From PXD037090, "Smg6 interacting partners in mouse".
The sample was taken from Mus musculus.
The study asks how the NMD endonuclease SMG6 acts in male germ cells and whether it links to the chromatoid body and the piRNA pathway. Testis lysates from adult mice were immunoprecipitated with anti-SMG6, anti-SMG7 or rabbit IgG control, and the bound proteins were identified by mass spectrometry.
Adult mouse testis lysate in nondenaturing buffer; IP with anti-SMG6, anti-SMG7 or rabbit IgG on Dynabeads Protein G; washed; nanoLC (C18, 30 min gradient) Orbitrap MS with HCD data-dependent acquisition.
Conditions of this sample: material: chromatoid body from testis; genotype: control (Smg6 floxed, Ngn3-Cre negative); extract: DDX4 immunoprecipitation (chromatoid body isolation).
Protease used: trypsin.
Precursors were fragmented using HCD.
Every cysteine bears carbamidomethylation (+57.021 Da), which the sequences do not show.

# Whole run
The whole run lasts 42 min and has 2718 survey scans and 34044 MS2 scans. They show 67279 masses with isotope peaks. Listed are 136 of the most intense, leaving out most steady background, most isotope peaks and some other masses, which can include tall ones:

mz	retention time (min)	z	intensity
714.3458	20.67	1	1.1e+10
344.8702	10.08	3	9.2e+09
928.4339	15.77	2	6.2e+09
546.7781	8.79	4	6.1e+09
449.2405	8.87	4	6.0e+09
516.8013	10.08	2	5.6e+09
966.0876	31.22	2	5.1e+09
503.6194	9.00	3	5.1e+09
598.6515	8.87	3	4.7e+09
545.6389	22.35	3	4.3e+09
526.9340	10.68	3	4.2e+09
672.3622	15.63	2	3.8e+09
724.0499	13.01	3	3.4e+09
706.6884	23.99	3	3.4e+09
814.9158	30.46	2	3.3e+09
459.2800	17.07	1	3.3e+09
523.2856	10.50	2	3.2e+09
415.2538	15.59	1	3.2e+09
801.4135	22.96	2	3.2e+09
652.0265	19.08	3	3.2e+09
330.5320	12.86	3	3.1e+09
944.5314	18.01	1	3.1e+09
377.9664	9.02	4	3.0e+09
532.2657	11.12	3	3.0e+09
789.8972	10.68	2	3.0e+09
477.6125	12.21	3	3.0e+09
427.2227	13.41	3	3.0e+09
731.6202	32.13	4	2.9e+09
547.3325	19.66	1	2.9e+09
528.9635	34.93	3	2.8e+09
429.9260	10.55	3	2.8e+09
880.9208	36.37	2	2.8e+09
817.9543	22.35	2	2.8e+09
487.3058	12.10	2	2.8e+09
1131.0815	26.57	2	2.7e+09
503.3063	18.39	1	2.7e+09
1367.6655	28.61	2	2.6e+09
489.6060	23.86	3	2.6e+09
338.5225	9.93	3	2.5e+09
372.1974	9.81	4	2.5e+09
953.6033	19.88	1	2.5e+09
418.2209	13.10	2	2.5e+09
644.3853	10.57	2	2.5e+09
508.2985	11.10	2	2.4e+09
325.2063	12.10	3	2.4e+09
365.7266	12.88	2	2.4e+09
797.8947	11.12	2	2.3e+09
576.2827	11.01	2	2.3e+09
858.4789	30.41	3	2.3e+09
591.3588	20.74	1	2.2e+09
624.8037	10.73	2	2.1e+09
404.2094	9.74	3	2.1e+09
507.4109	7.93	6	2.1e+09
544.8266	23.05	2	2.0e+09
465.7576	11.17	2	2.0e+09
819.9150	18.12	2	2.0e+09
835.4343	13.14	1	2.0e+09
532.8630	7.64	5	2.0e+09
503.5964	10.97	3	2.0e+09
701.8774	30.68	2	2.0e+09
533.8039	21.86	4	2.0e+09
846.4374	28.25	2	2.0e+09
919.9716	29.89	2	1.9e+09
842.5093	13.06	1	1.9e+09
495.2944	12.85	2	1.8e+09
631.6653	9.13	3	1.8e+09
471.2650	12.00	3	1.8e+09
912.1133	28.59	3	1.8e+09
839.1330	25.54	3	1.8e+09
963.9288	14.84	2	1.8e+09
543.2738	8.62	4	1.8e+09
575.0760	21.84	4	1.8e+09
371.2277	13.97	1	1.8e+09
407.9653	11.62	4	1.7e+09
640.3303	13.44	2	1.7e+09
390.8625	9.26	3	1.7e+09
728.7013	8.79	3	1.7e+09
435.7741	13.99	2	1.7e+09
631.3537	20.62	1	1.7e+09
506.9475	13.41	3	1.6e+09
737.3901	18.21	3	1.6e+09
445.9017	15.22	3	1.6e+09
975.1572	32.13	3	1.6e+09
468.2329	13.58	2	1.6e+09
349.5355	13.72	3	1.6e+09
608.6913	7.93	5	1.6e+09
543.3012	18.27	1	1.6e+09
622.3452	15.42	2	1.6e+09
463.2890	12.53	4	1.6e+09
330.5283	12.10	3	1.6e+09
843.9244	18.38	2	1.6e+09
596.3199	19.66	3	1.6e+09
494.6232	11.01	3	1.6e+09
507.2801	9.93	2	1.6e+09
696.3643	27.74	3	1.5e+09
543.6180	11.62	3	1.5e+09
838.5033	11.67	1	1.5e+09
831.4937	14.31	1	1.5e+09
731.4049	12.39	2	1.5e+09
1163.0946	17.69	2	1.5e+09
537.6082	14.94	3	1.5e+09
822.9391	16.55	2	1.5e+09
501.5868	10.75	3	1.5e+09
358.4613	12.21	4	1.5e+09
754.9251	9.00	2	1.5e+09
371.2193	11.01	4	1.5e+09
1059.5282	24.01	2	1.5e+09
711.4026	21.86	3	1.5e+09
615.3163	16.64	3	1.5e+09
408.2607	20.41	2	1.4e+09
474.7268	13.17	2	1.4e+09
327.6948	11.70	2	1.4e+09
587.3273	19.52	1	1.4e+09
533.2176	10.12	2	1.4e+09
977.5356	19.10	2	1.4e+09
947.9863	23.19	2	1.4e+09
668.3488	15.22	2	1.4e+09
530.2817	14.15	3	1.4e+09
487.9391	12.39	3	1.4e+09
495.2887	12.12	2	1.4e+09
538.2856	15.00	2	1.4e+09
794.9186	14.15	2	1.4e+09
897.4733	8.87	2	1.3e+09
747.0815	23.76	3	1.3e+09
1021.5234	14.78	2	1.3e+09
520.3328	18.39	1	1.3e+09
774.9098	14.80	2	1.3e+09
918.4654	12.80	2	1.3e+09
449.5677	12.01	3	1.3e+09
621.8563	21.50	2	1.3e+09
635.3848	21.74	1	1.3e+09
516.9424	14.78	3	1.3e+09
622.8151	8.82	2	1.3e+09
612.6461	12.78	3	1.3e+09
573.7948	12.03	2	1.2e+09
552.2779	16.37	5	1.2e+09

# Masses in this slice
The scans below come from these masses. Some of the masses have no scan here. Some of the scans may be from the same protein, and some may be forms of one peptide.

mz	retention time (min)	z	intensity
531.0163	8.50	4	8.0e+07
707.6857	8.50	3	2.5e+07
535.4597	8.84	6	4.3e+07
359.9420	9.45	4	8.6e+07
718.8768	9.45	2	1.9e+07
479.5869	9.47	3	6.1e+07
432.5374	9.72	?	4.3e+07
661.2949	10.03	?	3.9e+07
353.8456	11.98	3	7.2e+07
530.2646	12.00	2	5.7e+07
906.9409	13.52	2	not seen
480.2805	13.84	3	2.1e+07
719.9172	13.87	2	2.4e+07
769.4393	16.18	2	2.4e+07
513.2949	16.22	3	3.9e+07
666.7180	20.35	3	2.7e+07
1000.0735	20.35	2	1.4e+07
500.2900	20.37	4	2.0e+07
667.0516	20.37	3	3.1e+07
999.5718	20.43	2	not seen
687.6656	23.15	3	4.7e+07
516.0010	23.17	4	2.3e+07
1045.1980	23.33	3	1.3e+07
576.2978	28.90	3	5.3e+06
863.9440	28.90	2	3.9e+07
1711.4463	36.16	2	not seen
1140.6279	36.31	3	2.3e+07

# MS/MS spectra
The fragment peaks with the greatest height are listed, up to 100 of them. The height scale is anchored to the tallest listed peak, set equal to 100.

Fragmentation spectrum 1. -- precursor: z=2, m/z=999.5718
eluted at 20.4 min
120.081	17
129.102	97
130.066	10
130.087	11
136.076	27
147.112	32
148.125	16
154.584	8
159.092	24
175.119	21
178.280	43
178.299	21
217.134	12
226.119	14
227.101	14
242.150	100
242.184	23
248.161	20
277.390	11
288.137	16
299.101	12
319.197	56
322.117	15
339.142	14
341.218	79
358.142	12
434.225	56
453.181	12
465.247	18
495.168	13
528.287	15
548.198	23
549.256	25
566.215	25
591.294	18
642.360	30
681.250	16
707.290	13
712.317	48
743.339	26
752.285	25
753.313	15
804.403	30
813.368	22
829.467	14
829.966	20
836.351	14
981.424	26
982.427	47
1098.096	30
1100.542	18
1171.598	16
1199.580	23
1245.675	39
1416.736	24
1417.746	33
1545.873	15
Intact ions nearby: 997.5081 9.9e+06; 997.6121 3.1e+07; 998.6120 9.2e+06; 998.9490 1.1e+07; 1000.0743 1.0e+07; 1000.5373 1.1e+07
Candidate peptides:
#1 IQVIKGNPEAEIKIFGNK [very likely, 90%]
Fragment ions: F immonium = 120.081; y(1)-H2O = 129.102; y(1)-NH3 = 130.087; y(1) = 147.112; b(2) = 242.150; b(3) = 341.218; y(4) = 465.247; y(15)++ = 829.467; y(15)++ iso1 = 829.966; y(11) = 1245.675; y(13) = 1416.736; y(13) iso1 = 1417.746

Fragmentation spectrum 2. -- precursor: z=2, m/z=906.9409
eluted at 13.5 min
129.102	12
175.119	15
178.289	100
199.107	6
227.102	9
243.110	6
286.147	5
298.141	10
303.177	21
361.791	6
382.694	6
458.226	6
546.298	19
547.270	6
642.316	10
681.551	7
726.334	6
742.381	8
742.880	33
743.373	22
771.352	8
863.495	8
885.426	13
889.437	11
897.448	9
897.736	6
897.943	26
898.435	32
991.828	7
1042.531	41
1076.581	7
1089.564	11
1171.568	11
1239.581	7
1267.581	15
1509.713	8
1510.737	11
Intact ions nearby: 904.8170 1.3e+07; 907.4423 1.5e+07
Candidate peptides:
#1 GAGGGWREPAGAAEATAAGR [very likely, 90%]
Fragment ions: y(1) = 175.119; b(4) = 243.110; y(3)-NH3 = 286.147; EPA internal = 298.141; y(3) = 303.177; y(6) = 546.298; b(7) = 642.316; b(8) = 771.352; y(12) = 1042.531; y(13) = 1171.568; a(14) = 1239.581; b(14) = 1267.581

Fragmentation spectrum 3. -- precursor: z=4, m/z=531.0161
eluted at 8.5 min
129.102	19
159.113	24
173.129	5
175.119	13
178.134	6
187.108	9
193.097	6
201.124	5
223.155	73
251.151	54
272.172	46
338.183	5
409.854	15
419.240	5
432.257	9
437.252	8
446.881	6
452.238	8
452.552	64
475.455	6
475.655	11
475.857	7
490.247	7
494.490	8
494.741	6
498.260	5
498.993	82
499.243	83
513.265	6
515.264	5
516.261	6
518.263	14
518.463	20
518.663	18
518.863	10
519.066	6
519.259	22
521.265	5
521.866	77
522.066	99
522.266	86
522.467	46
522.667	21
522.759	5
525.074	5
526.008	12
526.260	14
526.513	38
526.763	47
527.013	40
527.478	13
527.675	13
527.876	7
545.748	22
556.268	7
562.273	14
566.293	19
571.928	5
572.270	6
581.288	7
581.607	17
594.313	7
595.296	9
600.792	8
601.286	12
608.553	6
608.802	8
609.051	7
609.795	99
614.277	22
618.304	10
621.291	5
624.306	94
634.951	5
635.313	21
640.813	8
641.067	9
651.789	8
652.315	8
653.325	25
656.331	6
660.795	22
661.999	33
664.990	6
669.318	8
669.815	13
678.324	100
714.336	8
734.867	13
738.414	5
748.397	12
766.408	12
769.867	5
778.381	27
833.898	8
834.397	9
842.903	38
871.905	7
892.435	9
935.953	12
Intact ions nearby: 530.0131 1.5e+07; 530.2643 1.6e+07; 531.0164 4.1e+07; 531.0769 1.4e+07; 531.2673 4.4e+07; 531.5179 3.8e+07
Candidate peptides:
#1 HISVESLHGNREQSDREK [near certain, 99%]
Fragment ions: y(1)-H2O = 129.102; SV-CO internal = 159.113; IS-CO internal = 173.129; SV internal = 187.108; IS internal = 201.124; a(2) = 223.155; b(2) = 251.151; b(3) = 338.183; b(4)-H2O = 419.240; y(3) = 432.257; b(4) = 437.252; b(8)++ = 452.238; y(11)+++ = 452.552; y(12)+++ = 490.247; y(13)+++ = 519.259; parent-H2O++++ = 526.513; parent-NH3++++ = 526.763; parent-NH3++++ iso1 = 527.013; y(14)+++ = 562.273; b(5) = 566.293; y(9)++ = 581.288; y(15)+++ = 595.296; y(10)-H2O++ = 600.792; y(10)-NH3++ = 601.286; y(10)++ = 609.795; y(16)+++ = 624.306; b(6)-H2O = 635.313; b(6) = 653.325; y(17)+++ = 661.999; y(11)-H2O++ = 669.318; y(11)-NH3++ = 669.815; y(11)++ = 678.324; y(12)++ = 734.867; a(7) = 738.414; b(7)-H2O = 748.397; b(7) = 766.408; y(13)-NH3++ = 769.867; y(13)++ = 778.381; y(14)-H2O++ = 833.898; y(14)-NH3++ = 834.397; y(14)++ = 842.903; y(15)++ = 892.435; y(16)++ = 935.953

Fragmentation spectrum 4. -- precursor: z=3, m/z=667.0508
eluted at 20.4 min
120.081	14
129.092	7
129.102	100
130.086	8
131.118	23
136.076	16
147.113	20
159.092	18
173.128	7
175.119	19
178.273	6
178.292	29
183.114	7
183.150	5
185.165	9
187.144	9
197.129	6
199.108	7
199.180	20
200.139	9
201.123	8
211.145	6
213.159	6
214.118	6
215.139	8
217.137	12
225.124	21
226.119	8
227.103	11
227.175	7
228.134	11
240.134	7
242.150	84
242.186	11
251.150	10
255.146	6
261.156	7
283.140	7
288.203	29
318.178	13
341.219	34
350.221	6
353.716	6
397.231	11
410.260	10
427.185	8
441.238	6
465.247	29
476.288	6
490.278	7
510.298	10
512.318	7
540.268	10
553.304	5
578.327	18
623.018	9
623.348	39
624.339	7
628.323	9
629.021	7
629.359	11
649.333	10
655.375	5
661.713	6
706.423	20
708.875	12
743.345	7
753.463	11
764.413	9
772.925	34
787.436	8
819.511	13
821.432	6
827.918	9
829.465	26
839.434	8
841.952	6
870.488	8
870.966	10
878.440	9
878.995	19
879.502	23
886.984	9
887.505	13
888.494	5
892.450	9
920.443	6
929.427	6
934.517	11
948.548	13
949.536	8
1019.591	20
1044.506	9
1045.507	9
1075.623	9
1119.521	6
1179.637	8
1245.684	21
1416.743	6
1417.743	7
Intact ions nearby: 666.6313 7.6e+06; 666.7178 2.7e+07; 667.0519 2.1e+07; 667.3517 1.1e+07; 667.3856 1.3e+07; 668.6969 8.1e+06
Candidate peptides:
#1 IQVIKGNPEAEIKIFGNK isolated at M+1 [near certain, 99%]
Fragment ions: F immonium = 120.081; y(1)-H2O = 129.102; y(1)-NH3 = 130.086; y(1) = 147.113; VI-CO internal = 185.165; PE-CO internal = 199.108; QV-CO internal = 200.139; VI internal = 213.159; b(2)-NH3 = 225.124; PE internal = 227.103; QV internal = 228.134; b(2) = 242.150; IK internal = 242.186; y(2) = 261.156; y(3) = 318.178; b(3) = 341.219; y(6)++ = 353.716; y(7)++ = 410.260; PEAE internal = 427.185; y(4) = 465.247; b(9)++ = 490.278; y(9)++ = 510.298; PEAEI internal = 540.268; y(5) = 578.327; y(11)++ = 623.348; y(17)+++ = 629.021; y(17)+++ iso1 = 629.359; y(6) = 706.423; y(13)++ = 708.875; b(7) = 753.463; y(14)-NH3++ = 764.413; y(14)++ = 772.925; y(7) = 819.511; y(15)++ = 829.465; y(16)-NH3++ = 870.488; y(16)++ = 878.995; y(16)++ iso1 = 879.502; y(17)-NH3++ = 934.517; y(8) = 948.548; y(9) = 1019.591; b(11) = 1179.637; y(11) = 1245.684; y(13) = 1416.743; y(13) iso1 = 1417.743

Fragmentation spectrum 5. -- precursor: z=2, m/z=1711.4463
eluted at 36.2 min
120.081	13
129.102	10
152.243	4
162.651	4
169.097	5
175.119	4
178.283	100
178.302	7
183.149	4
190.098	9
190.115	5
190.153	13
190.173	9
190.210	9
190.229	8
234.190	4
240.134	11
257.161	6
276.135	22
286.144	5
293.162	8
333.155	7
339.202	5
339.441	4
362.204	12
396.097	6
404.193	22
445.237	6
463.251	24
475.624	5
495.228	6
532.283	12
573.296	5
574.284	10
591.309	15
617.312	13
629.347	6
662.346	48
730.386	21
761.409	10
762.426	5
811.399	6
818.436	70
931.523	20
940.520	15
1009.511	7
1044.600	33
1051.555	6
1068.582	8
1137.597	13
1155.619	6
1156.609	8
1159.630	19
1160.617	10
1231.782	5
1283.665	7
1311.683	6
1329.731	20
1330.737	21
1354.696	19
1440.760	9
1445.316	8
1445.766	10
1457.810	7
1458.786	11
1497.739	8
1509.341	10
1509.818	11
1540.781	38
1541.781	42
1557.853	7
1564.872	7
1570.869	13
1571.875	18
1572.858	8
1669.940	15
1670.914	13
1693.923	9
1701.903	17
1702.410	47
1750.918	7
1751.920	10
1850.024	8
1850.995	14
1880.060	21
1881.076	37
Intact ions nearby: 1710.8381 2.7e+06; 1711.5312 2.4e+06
Candidate peptides:
#1 AGFQKPTPIQSQAWPIVLQGIDLIGVAQTGTGK isolated at M+2 [very likely, 90%]
#2 AGFQKPTPIQSQAWPIVLQ[Deamidated]GIDLIGVAQTGTGK isolated at M+1 [long shot, 10%]
Fragment ions (best match): F immonium = 120.081; y(1)-H2O = 129.102; QK internal = 257.161; b(3) = 276.135; GFQ internal = 333.155; PIQ internal = 339.202; y(4) = 362.204; b(4) = 404.193; y(5)-H2O = 445.237; y(5) = 463.251; b(5) = 532.283; y(6)-H2O = 573.296; y(6)-NH3 = 574.284; y(6) = 591.309; b(6) = 629.347; y(7) = 662.346; b(7) = 730.386; y(8) = 761.409; y(9) = 818.436; y(10) = 931.523; b(9) = 940.520; y(11) = 1044.600; b(10)-NH3 = 1051.555; b(10) = 1068.582; b(11)-H2O = 1137.597; b(11) = 1155.619; y(12) = 1159.630; b(12) = 1283.665; y(14) = 1329.731; y(14) iso1 = 1330.737; b(13) = 1354.696; y(15)-NH3 = 1440.760; y(15) = 1457.810; b(14) = 1540.781; b(14) iso1 = 1541.781; y(16) = 1570.869; y(16) iso1 = 1571.875; y(30)++ = 1572.858; y(17) = 1669.940; parent-NH3++ = 1701.903; parent-NH3++ iso1 = 1702.410; b(16) = 1750.918; b(16) iso1 = 1751.920; b(17) = 1850.024; y(19) = 1880.060; y(19) iso1 = 1881.076

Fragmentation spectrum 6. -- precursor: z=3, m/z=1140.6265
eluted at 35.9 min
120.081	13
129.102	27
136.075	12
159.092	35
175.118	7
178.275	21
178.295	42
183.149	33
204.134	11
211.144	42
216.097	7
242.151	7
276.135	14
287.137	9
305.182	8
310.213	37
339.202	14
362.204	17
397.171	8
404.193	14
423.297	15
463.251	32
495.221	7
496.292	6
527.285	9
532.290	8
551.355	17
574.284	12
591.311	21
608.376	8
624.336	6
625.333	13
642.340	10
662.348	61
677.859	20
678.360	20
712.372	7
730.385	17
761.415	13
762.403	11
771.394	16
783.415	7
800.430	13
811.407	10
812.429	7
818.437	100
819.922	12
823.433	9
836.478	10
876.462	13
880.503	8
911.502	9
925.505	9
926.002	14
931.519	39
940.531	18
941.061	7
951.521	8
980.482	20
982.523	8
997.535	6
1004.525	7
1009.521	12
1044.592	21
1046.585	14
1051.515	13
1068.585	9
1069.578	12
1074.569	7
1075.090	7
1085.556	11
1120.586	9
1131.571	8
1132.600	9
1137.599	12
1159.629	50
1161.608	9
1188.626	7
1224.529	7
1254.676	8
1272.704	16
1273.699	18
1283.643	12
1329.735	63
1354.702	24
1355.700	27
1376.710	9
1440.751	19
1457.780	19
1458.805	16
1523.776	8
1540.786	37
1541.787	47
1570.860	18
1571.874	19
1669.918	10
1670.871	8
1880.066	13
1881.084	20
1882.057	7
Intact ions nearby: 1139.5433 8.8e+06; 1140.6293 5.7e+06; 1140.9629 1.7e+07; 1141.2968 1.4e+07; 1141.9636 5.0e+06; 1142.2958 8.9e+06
Candidate peptides:
#1 AGFQKPTPIQSQAWPIVLQGIDLIGVAQTGTGK [near certain, 99%]
Fragment ions: F immonium = 120.081; y(1)-H2O = 129.102; W immonium = 159.092; PI-CO internal = 183.149; y(2) = 204.134; PI internal = 211.144; QS internal = 216.097; IQ internal = 242.151; b(3) = 276.135; SQA internal = 287.137; y(3) = 305.182; PIV internal = 310.213; PIQ internal = 339.202; y(4) = 362.204; b(4) = 404.193; PIVL internal = 423.297; y(5) = 463.251; WPIV internal = 496.292; b(5) = 532.290; PIVLQ internal = 551.355; y(6)-NH3 = 574.284; y(6) = 591.311; PIVLQG internal = 608.376; PTPIQS internal = 624.336; PIQSQA internal = 625.333; b(12)++ = 642.340; y(7) = 662.348; b(13)++ = 677.859; b(13)++ iso1 = 678.360; b(7)-H2O = 712.372; b(7) = 730.385; y(8) = 761.415; y(9)-H2O = 800.430; y(9) = 818.437; b(17)++ = 925.505; b(17)++ iso1 = 926.002; y(10) = 931.519; b(9) = 940.531; y(11) = 1044.592; b(10) = 1068.585; b(20)++ = 1074.569; b(11)-H2O = 1137.599; y(12) = 1159.629; b(22)++ = 1188.626; y(13) = 1272.704; y(13) iso1 = 1273.699; y(14) = 1329.735; b(13) = 1354.702; b(13) iso1 = 1355.700; y(15)-NH3 = 1440.751; y(15) = 1457.780; b(14)-NH3 = 1523.776; b(14) = 1540.786; b(14) iso1 = 1541.787; y(16) = 1570.860; y(16) iso1 = 1571.874; y(19) = 1880.066; y(19) iso1 = 1881.084

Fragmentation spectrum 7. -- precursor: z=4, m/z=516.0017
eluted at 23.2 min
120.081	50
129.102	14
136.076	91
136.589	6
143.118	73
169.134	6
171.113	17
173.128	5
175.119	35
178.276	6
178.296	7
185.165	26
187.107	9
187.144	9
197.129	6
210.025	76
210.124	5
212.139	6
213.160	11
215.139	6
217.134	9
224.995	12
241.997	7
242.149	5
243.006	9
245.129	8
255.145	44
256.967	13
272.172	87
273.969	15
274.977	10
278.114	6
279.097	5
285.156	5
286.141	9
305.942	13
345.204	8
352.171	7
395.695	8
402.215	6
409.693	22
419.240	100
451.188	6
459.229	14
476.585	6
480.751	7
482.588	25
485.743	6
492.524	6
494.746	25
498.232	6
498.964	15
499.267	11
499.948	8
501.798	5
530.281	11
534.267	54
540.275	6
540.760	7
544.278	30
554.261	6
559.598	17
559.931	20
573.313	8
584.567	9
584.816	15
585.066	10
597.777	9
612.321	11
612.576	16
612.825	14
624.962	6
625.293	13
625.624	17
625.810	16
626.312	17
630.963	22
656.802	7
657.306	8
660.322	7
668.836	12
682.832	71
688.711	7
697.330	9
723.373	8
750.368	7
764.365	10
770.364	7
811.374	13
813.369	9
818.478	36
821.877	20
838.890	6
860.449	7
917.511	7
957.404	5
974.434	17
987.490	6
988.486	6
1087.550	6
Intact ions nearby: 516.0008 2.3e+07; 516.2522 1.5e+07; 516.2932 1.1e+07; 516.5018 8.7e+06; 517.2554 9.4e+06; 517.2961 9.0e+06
Candidate peptides:
#1 GLDVHDITHVYNYDFPR [near certain, 99%]
Fragment ions: F immonium = 120.081; Y immonium = 136.076; y(2)++ = 136.589; a(2) = 143.118; b(2) = 171.113; y(1) = 175.119; IT-CO internal = 187.144; IT-H2O internal = 197.129; y(3)++ = 210.124; IT internal = 215.139; FP-CO internal = 217.134; FP internal = 245.129; y(2)-NH3 = 255.145; y(2) = 272.172; YN internal = 278.114; YD internal = 279.097; b(3) = 286.141; y(3)-NH3 = 402.215; y(3) = 419.240; b(9)-H2O++ = 485.743; b(9)++ = 494.746; y(4) = 534.267; b(10)++ = 544.278; y(13)+++ = 559.598; y(13)+++ iso1 = 559.931; b(11)++ = 625.810; b(11)++ iso1 = 626.312; y(15)+++ = 630.963; b(12)++ = 682.832; y(5) = 697.330; b(13)++ = 764.365; y(12)++ = 770.364; y(6) = 811.374; b(14)-NH3++ = 813.369; b(14)++ = 821.877; y(13)++ = 838.890; y(7)-NH3 = 957.404; y(7) = 974.434; b(9) = 988.486; b(10) = 1087.550

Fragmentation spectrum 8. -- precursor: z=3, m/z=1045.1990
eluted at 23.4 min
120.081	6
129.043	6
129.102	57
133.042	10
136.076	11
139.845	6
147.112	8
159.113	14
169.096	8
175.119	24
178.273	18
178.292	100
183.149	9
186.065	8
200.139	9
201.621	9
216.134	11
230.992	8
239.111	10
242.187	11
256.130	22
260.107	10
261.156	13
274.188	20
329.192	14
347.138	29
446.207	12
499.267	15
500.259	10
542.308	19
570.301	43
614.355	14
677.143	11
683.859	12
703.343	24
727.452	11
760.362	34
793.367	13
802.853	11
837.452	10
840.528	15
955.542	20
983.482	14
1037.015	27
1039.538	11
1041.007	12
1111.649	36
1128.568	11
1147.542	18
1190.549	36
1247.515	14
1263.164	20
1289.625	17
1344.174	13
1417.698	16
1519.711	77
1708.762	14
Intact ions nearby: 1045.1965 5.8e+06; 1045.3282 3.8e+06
Candidate peptides:
#1 SVCVYGGGDRDGQIQDVSKGVDIIIATPGR isolated at M+1 [very likely, 90%]
Fragment ions: C(cam) immonium = 133.042; Y immonium = 136.076; a(2) = 159.113; b(2)-H2O = 169.096; y(1) = 175.119; TPG internal = 256.130; y(3) = 329.192; b(3) = 347.138; b(4) = 446.207; y(6) = 614.355; y(7) = 727.452; y(8) = 840.528; y(9) = 955.542; y(11) = 1111.649; y(26)++ = 1344.174

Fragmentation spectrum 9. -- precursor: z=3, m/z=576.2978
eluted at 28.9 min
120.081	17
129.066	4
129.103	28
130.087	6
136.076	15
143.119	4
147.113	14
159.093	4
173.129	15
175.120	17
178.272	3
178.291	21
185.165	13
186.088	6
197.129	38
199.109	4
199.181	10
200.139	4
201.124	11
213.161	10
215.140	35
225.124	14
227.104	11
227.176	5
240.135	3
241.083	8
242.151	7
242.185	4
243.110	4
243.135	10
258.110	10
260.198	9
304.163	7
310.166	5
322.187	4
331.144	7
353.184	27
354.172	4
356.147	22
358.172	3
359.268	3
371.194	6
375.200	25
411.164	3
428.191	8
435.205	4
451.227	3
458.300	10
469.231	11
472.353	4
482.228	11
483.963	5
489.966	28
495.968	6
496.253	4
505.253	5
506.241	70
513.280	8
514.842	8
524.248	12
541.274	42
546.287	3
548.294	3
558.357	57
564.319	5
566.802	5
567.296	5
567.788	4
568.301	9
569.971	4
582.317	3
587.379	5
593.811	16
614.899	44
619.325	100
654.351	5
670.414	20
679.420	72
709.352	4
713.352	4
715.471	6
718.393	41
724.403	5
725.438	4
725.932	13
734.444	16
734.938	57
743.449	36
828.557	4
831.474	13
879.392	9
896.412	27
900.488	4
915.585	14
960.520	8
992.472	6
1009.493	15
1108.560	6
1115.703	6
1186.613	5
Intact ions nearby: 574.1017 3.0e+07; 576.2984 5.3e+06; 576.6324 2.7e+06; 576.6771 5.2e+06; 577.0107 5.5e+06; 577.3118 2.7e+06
Candidate peptides:
#1 ANQNIPEELVLMAER [near certain, 99%]
Fragment ions: y(1) = 175.120; b(2) = 186.088; y(2) = 304.163; y(5)++ = 310.166; PEE internal = 356.147; y(3)-NH3 = 358.172; y(3) = 375.200; b(4)-NH3 = 411.164; b(4) = 428.191; IPEE internal = 469.231; y(4) = 506.241; a(5) = 513.280; b(5)-NH3 = 524.248; b(5) = 541.274; PEELV internal = 568.301; y(10)++ = 593.811; y(5) = 619.325; y(6) = 718.393; y(7) = 831.474; b(8)-NH3 = 879.392; b(8) = 896.412; y(8) = 960.520; b(9)-NH3 = 992.472; b(9) = 1009.493; b(10) = 1108.560; y(10) = 1186.613
Likely interfering peptide: ELQELSLSIKDLVLK (3+), giving y(1) = 147.113; b(2) = 243.135; y(2) = 260.198; y(3) = 359.268; b(3) = 371.194; y(4) = 472.353; y(5) = 587.379; y(6) = 715.471; y(7) = 828.557; y(8) = 915.585; y(10) = 1115.703

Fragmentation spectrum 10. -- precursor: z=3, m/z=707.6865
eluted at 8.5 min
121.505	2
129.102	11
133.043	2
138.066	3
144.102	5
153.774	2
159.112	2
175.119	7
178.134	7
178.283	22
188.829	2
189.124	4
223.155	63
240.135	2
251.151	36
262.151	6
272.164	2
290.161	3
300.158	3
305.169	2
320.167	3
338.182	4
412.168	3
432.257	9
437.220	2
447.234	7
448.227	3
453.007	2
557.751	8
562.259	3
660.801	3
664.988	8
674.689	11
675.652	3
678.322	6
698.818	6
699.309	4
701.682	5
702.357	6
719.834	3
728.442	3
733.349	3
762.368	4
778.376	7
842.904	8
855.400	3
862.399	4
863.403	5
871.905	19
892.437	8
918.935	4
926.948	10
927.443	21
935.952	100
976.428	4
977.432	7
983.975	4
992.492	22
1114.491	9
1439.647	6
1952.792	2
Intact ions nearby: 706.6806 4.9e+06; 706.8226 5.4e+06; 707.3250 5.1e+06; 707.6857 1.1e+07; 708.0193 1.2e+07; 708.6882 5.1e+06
Same neutral mass as scan 3, at another charge and at about the same time. The peaks in common include scan 3's b(2), b(3), y(3), y(11)++, y(13)++, y(14)++, y(15)++ and y(16)++.
Candidate peptides:
#1 HISVESLHGNREQSDREK [very likely, 90%]
Fragment ions: y(1)-H2O = 129.102; a(2) = 223.155; b(2) = 251.151; b(3)-H2O = 320.167; b(3) = 338.182; y(3) = 432.257; y(11)++ = 678.322; parent-H2O+++ = 701.682; y(6) = 762.368; y(13)++ = 778.376; y(14)++ = 842.904; y(15)++ = 892.437; y(16)-H2O++ = 926.948; y(16)-NH3++ = 927.443; y(16)++ = 935.952; y(17)-NH3++ = 983.975; y(17)++ = 992.492

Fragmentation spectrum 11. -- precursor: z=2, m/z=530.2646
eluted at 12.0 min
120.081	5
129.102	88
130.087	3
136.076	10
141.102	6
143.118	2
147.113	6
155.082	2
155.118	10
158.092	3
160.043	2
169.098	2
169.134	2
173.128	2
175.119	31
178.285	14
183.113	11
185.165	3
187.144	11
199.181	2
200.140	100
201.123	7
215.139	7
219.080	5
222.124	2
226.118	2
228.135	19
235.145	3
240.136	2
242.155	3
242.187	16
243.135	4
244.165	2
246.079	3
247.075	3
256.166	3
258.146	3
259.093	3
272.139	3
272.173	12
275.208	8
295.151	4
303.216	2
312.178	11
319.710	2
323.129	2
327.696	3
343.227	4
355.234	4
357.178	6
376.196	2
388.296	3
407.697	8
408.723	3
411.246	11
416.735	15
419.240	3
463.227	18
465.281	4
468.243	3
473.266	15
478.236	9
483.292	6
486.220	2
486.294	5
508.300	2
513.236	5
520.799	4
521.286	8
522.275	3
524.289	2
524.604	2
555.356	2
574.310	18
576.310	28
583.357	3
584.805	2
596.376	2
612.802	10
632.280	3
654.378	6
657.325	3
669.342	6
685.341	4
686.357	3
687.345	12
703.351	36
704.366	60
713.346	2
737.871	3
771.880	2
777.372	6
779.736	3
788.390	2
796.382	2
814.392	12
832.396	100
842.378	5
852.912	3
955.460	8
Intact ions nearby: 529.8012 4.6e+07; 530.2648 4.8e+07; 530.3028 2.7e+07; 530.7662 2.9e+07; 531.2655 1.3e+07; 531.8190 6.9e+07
Candidate peptides:
#1 NIEEYVHR [near certain, 99%]
Fragment ions: Y immonium = 136.076; y(1)-NH3 = 158.092; y(1) = 175.119; a(2) = 200.140; b(2) = 228.135; y(2)-NH3 = 295.151; y(2) = 312.178; b(3) = 357.178; y(6)-H2O++ = 407.697; y(3) = 411.246; b(4) = 486.220; y(4) = 574.310; y(5)-H2O = 685.341; y(5) = 703.351; y(6)-H2O = 814.392; y(6) = 832.396

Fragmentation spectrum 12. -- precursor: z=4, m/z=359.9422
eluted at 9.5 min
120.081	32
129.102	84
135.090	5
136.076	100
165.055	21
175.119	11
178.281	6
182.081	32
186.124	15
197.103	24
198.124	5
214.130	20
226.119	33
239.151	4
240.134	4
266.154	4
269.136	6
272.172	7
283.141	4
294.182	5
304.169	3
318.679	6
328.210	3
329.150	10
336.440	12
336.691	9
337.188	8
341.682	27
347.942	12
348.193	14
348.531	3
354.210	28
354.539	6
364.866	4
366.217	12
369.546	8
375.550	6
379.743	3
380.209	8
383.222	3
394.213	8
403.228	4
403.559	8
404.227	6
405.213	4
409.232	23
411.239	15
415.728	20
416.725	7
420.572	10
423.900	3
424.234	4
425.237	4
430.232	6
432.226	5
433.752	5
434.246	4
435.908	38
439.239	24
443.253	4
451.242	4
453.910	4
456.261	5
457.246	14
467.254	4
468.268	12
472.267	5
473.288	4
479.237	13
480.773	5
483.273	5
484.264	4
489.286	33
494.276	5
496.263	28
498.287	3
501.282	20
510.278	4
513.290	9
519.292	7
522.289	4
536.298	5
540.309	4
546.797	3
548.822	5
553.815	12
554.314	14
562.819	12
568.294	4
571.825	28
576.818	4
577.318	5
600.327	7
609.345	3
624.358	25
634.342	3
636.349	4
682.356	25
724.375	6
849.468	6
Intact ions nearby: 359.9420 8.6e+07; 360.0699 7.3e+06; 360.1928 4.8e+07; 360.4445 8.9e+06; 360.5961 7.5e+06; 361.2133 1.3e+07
Candidate peptides:
#1 MGRPQGKPQKFY [near certain, 99%]
Fragment ions: F immonium = 120.081; Y immonium = 136.076; y(1) = 182.081; PQG internal = 283.141; y(2) = 329.150; y(5)++ = 341.682; y(9)+++ = 364.866; QKF internal = 404.227; y(11)+++ = 435.908; GRPQ internal = 439.239; y(3) = 457.246; PQKF internal = 501.282; y(9)++ = 546.797; PQGKPQ internal = 636.349; y(5) = 682.356

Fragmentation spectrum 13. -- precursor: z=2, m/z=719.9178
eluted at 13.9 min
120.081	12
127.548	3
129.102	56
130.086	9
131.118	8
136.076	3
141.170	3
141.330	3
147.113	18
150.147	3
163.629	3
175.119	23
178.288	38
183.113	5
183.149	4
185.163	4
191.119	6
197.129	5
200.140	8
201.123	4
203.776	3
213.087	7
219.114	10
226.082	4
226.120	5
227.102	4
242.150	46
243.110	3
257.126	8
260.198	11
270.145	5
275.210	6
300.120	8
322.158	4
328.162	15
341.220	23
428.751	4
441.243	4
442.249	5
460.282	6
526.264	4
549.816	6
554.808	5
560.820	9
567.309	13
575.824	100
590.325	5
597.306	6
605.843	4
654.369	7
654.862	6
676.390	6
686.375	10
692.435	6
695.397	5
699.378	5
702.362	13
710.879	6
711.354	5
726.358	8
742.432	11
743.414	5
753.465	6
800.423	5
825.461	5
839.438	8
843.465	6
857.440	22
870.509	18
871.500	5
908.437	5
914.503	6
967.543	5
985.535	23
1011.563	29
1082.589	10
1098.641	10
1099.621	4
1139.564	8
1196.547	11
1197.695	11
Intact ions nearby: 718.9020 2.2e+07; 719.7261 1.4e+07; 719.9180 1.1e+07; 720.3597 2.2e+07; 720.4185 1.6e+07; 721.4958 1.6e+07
Relative to scan 1, the neutral mass is about 559.31 Da lighter. The peaks in common include that scan's b(2), b(3) and y(1). Shifted by that mass, divided by the ion's charge: scan 1's y(11) to 686.375 (y(6) here), y(13) to 857.440 (y(8) here), y(15)++ to 549.816 (y(10)++ here).
Candidate peptides:
#1 IQVIKGNPEAEIK [near certain, 99%]
Fragment ions: y(1)-H2O = 129.102; y(1)-NH3 = 130.086; y(1) = 147.113; b(2) = 242.150; y(2) = 260.198; b(3) = 341.220; y(4) = 460.282; y(10)++ = 549.816; b(11)++ = 590.325; y(12)-H2O++ = 654.369; y(12)-NH3++ = 654.862; y(6) = 686.375; b(7) = 753.465; y(7) = 800.423; y(8) = 857.440; y(9) = 985.535; y(11) = 1197.695

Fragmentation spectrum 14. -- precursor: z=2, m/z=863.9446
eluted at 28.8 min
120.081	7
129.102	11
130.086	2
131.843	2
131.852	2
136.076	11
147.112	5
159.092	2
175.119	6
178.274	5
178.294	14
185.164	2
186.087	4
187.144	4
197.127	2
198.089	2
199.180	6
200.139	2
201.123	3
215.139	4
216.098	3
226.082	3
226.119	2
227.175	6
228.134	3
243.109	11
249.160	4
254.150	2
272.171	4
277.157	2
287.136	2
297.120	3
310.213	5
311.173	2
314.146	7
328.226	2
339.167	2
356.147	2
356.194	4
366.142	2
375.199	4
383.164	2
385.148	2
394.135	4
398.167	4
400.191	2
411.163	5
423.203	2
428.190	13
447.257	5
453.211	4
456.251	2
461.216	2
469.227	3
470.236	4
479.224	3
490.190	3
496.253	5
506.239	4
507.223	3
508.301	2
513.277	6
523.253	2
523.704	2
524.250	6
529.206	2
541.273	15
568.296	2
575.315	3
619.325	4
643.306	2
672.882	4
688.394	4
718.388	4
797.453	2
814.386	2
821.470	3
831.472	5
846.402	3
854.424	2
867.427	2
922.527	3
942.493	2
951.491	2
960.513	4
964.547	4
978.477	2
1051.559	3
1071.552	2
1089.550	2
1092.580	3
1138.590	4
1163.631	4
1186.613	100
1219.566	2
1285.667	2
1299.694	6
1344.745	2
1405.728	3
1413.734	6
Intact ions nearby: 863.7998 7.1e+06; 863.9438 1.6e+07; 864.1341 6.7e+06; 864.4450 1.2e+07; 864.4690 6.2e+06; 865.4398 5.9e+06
Same neutral mass as scan 9, in a different charge state and at about the same time. Recurring here: that scan's y(1), y(3), y(4), y(5), y(6), y(7), y(8) and y(10).
Candidate peptides:
#1 ANQNIPEELVLMAER [near certain, 99%]
Fragment ions: y(1) = 175.119; b(2) = 186.087; NI-CO internal = 200.139; NI internal = 228.134; NQ internal = 243.109; y(2)-NH3 = 287.136; b(3)-NH3 = 297.120; b(3) = 314.146; PEE internal = 356.147; QNI internal = 356.194; y(3) = 375.199; a(4) = 400.191; b(4)-NH3 = 411.163; b(4) = 428.190; IPEE internal = 469.227; NQNI internal = 470.236; y(4) = 506.239; a(5) = 513.277; b(5)-H2O = 523.253; b(5)-NH3 = 524.250; b(5) = 541.273; PEELV internal = 568.296; y(5) = 619.325; y(6) = 718.388; y(7) = 831.472; y(8)-H2O = 942.493; y(8) = 960.513; y(9)-H2O = 1071.552; y(9) = 1089.550; y(10) = 1186.613; y(11) = 1299.694; b(13)-H2O = 1405.728; y(12) = 1413.734

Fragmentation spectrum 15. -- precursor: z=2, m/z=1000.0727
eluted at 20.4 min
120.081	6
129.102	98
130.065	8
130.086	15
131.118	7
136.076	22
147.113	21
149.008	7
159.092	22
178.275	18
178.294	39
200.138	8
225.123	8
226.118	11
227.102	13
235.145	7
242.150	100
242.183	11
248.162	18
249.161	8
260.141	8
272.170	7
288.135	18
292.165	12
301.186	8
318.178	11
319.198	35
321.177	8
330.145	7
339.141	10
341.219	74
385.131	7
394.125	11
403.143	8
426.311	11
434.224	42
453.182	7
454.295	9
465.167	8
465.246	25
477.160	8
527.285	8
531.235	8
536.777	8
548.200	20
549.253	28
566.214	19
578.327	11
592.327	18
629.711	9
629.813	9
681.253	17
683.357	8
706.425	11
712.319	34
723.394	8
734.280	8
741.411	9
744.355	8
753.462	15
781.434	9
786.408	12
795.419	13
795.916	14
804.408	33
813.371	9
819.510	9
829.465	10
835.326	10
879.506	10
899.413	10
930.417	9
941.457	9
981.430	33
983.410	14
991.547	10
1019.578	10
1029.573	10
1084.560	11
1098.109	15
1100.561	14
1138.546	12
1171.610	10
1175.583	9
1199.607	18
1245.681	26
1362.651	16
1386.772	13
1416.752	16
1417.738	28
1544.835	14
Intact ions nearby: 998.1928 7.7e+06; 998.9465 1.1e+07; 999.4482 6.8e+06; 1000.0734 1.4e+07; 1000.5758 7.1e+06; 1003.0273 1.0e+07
Candidate peptides:
#1 IQVIKGNPEAEIKIFGNK isolated at M+1 [near certain, 99%]
Fragment ions: F immonium = 120.081; y(1)-H2O = 129.102; y(1)-NH3 = 130.086; y(1) = 147.113; b(2)-NH3 = 225.123; b(2) = 242.150; y(3) = 318.178; b(3) = 341.219; a(4) = 426.311; b(4) = 454.295; y(4) = 465.246; y(5) = 578.327; y(6) = 706.425; b(7) = 753.462; y(7) = 819.510; y(15)++ = 829.465; y(9) = 1019.578; y(11) = 1245.681; y(13) = 1416.752; y(14) = 1544.835

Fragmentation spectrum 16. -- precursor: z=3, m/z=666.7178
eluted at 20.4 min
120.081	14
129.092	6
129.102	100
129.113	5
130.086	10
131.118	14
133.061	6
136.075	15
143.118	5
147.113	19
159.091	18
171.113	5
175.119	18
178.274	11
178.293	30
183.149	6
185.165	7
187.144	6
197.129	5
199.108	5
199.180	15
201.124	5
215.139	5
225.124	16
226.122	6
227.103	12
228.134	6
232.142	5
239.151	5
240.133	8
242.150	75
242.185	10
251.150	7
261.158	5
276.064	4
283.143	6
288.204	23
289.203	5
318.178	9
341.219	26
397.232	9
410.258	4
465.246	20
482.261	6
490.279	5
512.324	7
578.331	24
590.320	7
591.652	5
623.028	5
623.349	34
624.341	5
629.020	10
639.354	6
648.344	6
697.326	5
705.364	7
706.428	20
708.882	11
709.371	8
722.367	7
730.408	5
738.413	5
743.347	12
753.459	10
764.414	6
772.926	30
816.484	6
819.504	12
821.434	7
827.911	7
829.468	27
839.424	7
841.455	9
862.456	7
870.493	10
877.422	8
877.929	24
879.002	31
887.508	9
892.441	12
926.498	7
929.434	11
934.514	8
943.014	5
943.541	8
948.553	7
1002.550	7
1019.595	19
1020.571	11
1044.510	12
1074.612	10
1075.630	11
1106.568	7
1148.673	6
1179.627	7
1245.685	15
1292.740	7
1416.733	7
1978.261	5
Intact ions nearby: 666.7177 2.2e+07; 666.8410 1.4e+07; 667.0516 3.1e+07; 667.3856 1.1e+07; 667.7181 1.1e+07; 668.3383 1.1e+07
The same neutral mass as scan 1, at another charge and at about the same time. Shared peaks include scan 1's b(2), b(3), y(1), y(4), y(11), y(13) and y(15)++.
Candidate peptides:
#1 IQVIKGNPEAEIKIFGNK [near certain, 99%]
Fragment ions: F immonium = 120.081; y(1)-H2O = 129.102; y(1)-NH3 = 130.086; y(1) = 147.113; PE-CO internal = 199.108; b(2)-NH3 = 225.124; PE internal = 227.103; QV internal = 228.134; b(2) = 242.150; IK internal = 242.185; y(2) = 261.158; y(3) = 318.178; b(3) = 341.219; y(7)++ = 410.258; y(4) = 465.246; b(9)++ = 490.279; y(5) = 578.331; b(11)++ = 590.320; y(11)++ = 623.349; y(17)+++ = 629.020; y(6) = 706.428; y(13)++ = 708.882; b(7) = 753.459; y(14)-NH3++ = 764.414; y(14)++ = 772.926; y(7) = 819.504; y(15)++ = 829.468; y(16)-NH3++ = 870.493; y(16)++ = 879.002; y(17)-NH3++ = 934.514; y(17)++ = 943.014; y(8) = 948.553; y(9)-NH3 = 1002.550; y(9) = 1019.595; b(11) = 1179.627; y(11) = 1245.685; b(12) = 1292.740; y(13) = 1416.733

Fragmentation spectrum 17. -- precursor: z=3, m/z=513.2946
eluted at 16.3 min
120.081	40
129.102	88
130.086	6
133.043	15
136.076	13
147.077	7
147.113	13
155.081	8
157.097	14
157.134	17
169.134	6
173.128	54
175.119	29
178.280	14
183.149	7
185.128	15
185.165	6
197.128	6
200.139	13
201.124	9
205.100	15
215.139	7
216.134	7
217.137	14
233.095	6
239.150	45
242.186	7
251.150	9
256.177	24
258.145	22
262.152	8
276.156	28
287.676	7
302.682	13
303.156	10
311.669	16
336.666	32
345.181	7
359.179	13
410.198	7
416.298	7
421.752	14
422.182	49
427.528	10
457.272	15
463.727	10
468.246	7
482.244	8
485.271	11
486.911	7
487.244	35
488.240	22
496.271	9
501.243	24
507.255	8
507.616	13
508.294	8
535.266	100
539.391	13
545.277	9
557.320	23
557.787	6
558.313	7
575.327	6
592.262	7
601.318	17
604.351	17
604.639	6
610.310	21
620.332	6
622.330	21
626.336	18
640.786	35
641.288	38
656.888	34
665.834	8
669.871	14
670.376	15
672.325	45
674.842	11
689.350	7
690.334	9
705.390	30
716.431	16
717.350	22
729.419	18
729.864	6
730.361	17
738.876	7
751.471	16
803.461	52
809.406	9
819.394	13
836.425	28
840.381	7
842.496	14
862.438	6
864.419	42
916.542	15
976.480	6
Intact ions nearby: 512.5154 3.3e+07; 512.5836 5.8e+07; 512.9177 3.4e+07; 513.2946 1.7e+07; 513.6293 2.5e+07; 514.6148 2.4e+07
Candidate peptides:
#1 KAVADHLSSDLILR [very likely, 90%]
Fragment ions: y(1) = 175.119; b(2) = 200.139; b(6)-NH3++ = 303.156; b(6)++ = 311.669; b(5)-NH3 = 468.246; b(5) = 485.271; parent-NH3+++ = 507.616; y(11)++ = 620.332; b(6) = 622.330; y(12)++ = 669.871; y(12)++ iso1 = 670.376; y(13)++ = 705.390; y(6) = 716.431; y(7) = 803.461; y(8) = 916.542
Likely interfering peptide: VRPGFCFHLCSR (3+), giving b(2) = 256.177; y(2) = 262.152; y(3) = 422.182; y(4) = 535.266; b(5) = 557.320; y(5) = 672.325; b(6) = 717.350; y(6) = 819.394; b(7) = 864.419

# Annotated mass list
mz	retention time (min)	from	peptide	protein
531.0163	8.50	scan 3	HISVESLHGNREQSDREK	Ddx43
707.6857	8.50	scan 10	HISVESLHGNREQSDREK	Ddx43
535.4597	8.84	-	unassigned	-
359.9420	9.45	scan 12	MGRPQGKPQKFY	Ddx43
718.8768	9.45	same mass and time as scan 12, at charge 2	MGRPQGKPQKFY	Ddx43
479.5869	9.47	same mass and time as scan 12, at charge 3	MGRPQGKPQKFY	Ddx43
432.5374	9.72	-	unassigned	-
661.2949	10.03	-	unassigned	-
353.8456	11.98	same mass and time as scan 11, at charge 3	NIEEYVHR	Ddx43
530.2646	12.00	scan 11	NIEEYVHR	Ddx43
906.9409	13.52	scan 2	GAGGGWREPAGAAEATAAGR	Ddx43
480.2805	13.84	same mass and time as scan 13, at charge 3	IQVIKGNPEAEIK	Ddx43
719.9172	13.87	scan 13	IQVIKGNPEAEIK	Ddx43
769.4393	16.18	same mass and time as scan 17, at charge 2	KAVADHLSSDLILR	Ddx43
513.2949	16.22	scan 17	KAVADHLSSDLILR	Ddx43
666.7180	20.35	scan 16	IQVIKGNPEAEIKIFGNK	Ddx43
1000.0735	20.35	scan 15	IQVIKGNPEAEIKIFGNK isolated at M+1	Ddx43
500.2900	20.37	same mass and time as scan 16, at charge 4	IQVIKGNPEAEIKIFGNK	Ddx43
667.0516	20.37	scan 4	IQVIKGNPEAEIKIFGNK isolated at M+1	Ddx43
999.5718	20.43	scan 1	IQVIKGNPEAEIKIFGNK	Ddx43
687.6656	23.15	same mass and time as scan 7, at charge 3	GLDVHDITHVYNYDFPR	Ddx43
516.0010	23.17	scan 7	GLDVHDITHVYNYDFPR	Ddx43
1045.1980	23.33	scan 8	SVCVYGGGDRDGQIQDVSKGVDIIIATPGR isolated at M+1	Ddx43
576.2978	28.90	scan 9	ANQNIPEELVLMAER	Ddx43
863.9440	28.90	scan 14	ANQNIPEELVLMAER	Ddx43
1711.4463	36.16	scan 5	AGFQKPTPIQSQAWPIVLQGIDLIGVAQTGTGK isolated at M+2	Ddx43
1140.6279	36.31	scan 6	AGFQKPTPIQSQAWPIVLQGIDLIGVAQTGTGK	Ddx43

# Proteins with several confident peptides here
- Scans 1, 2, 3, 4, 5, 6, 7, 8, 9, 10, 11, 12, 13, 14, 15, 16 and 17: 11 peptides of RNA helicase (Ddx43, D3Z6P9). These scans cover residues 45-64, 100-117, 258-290, 344-373, 495-526, 548-572, 607-621 and 635-646 of its 646 residues.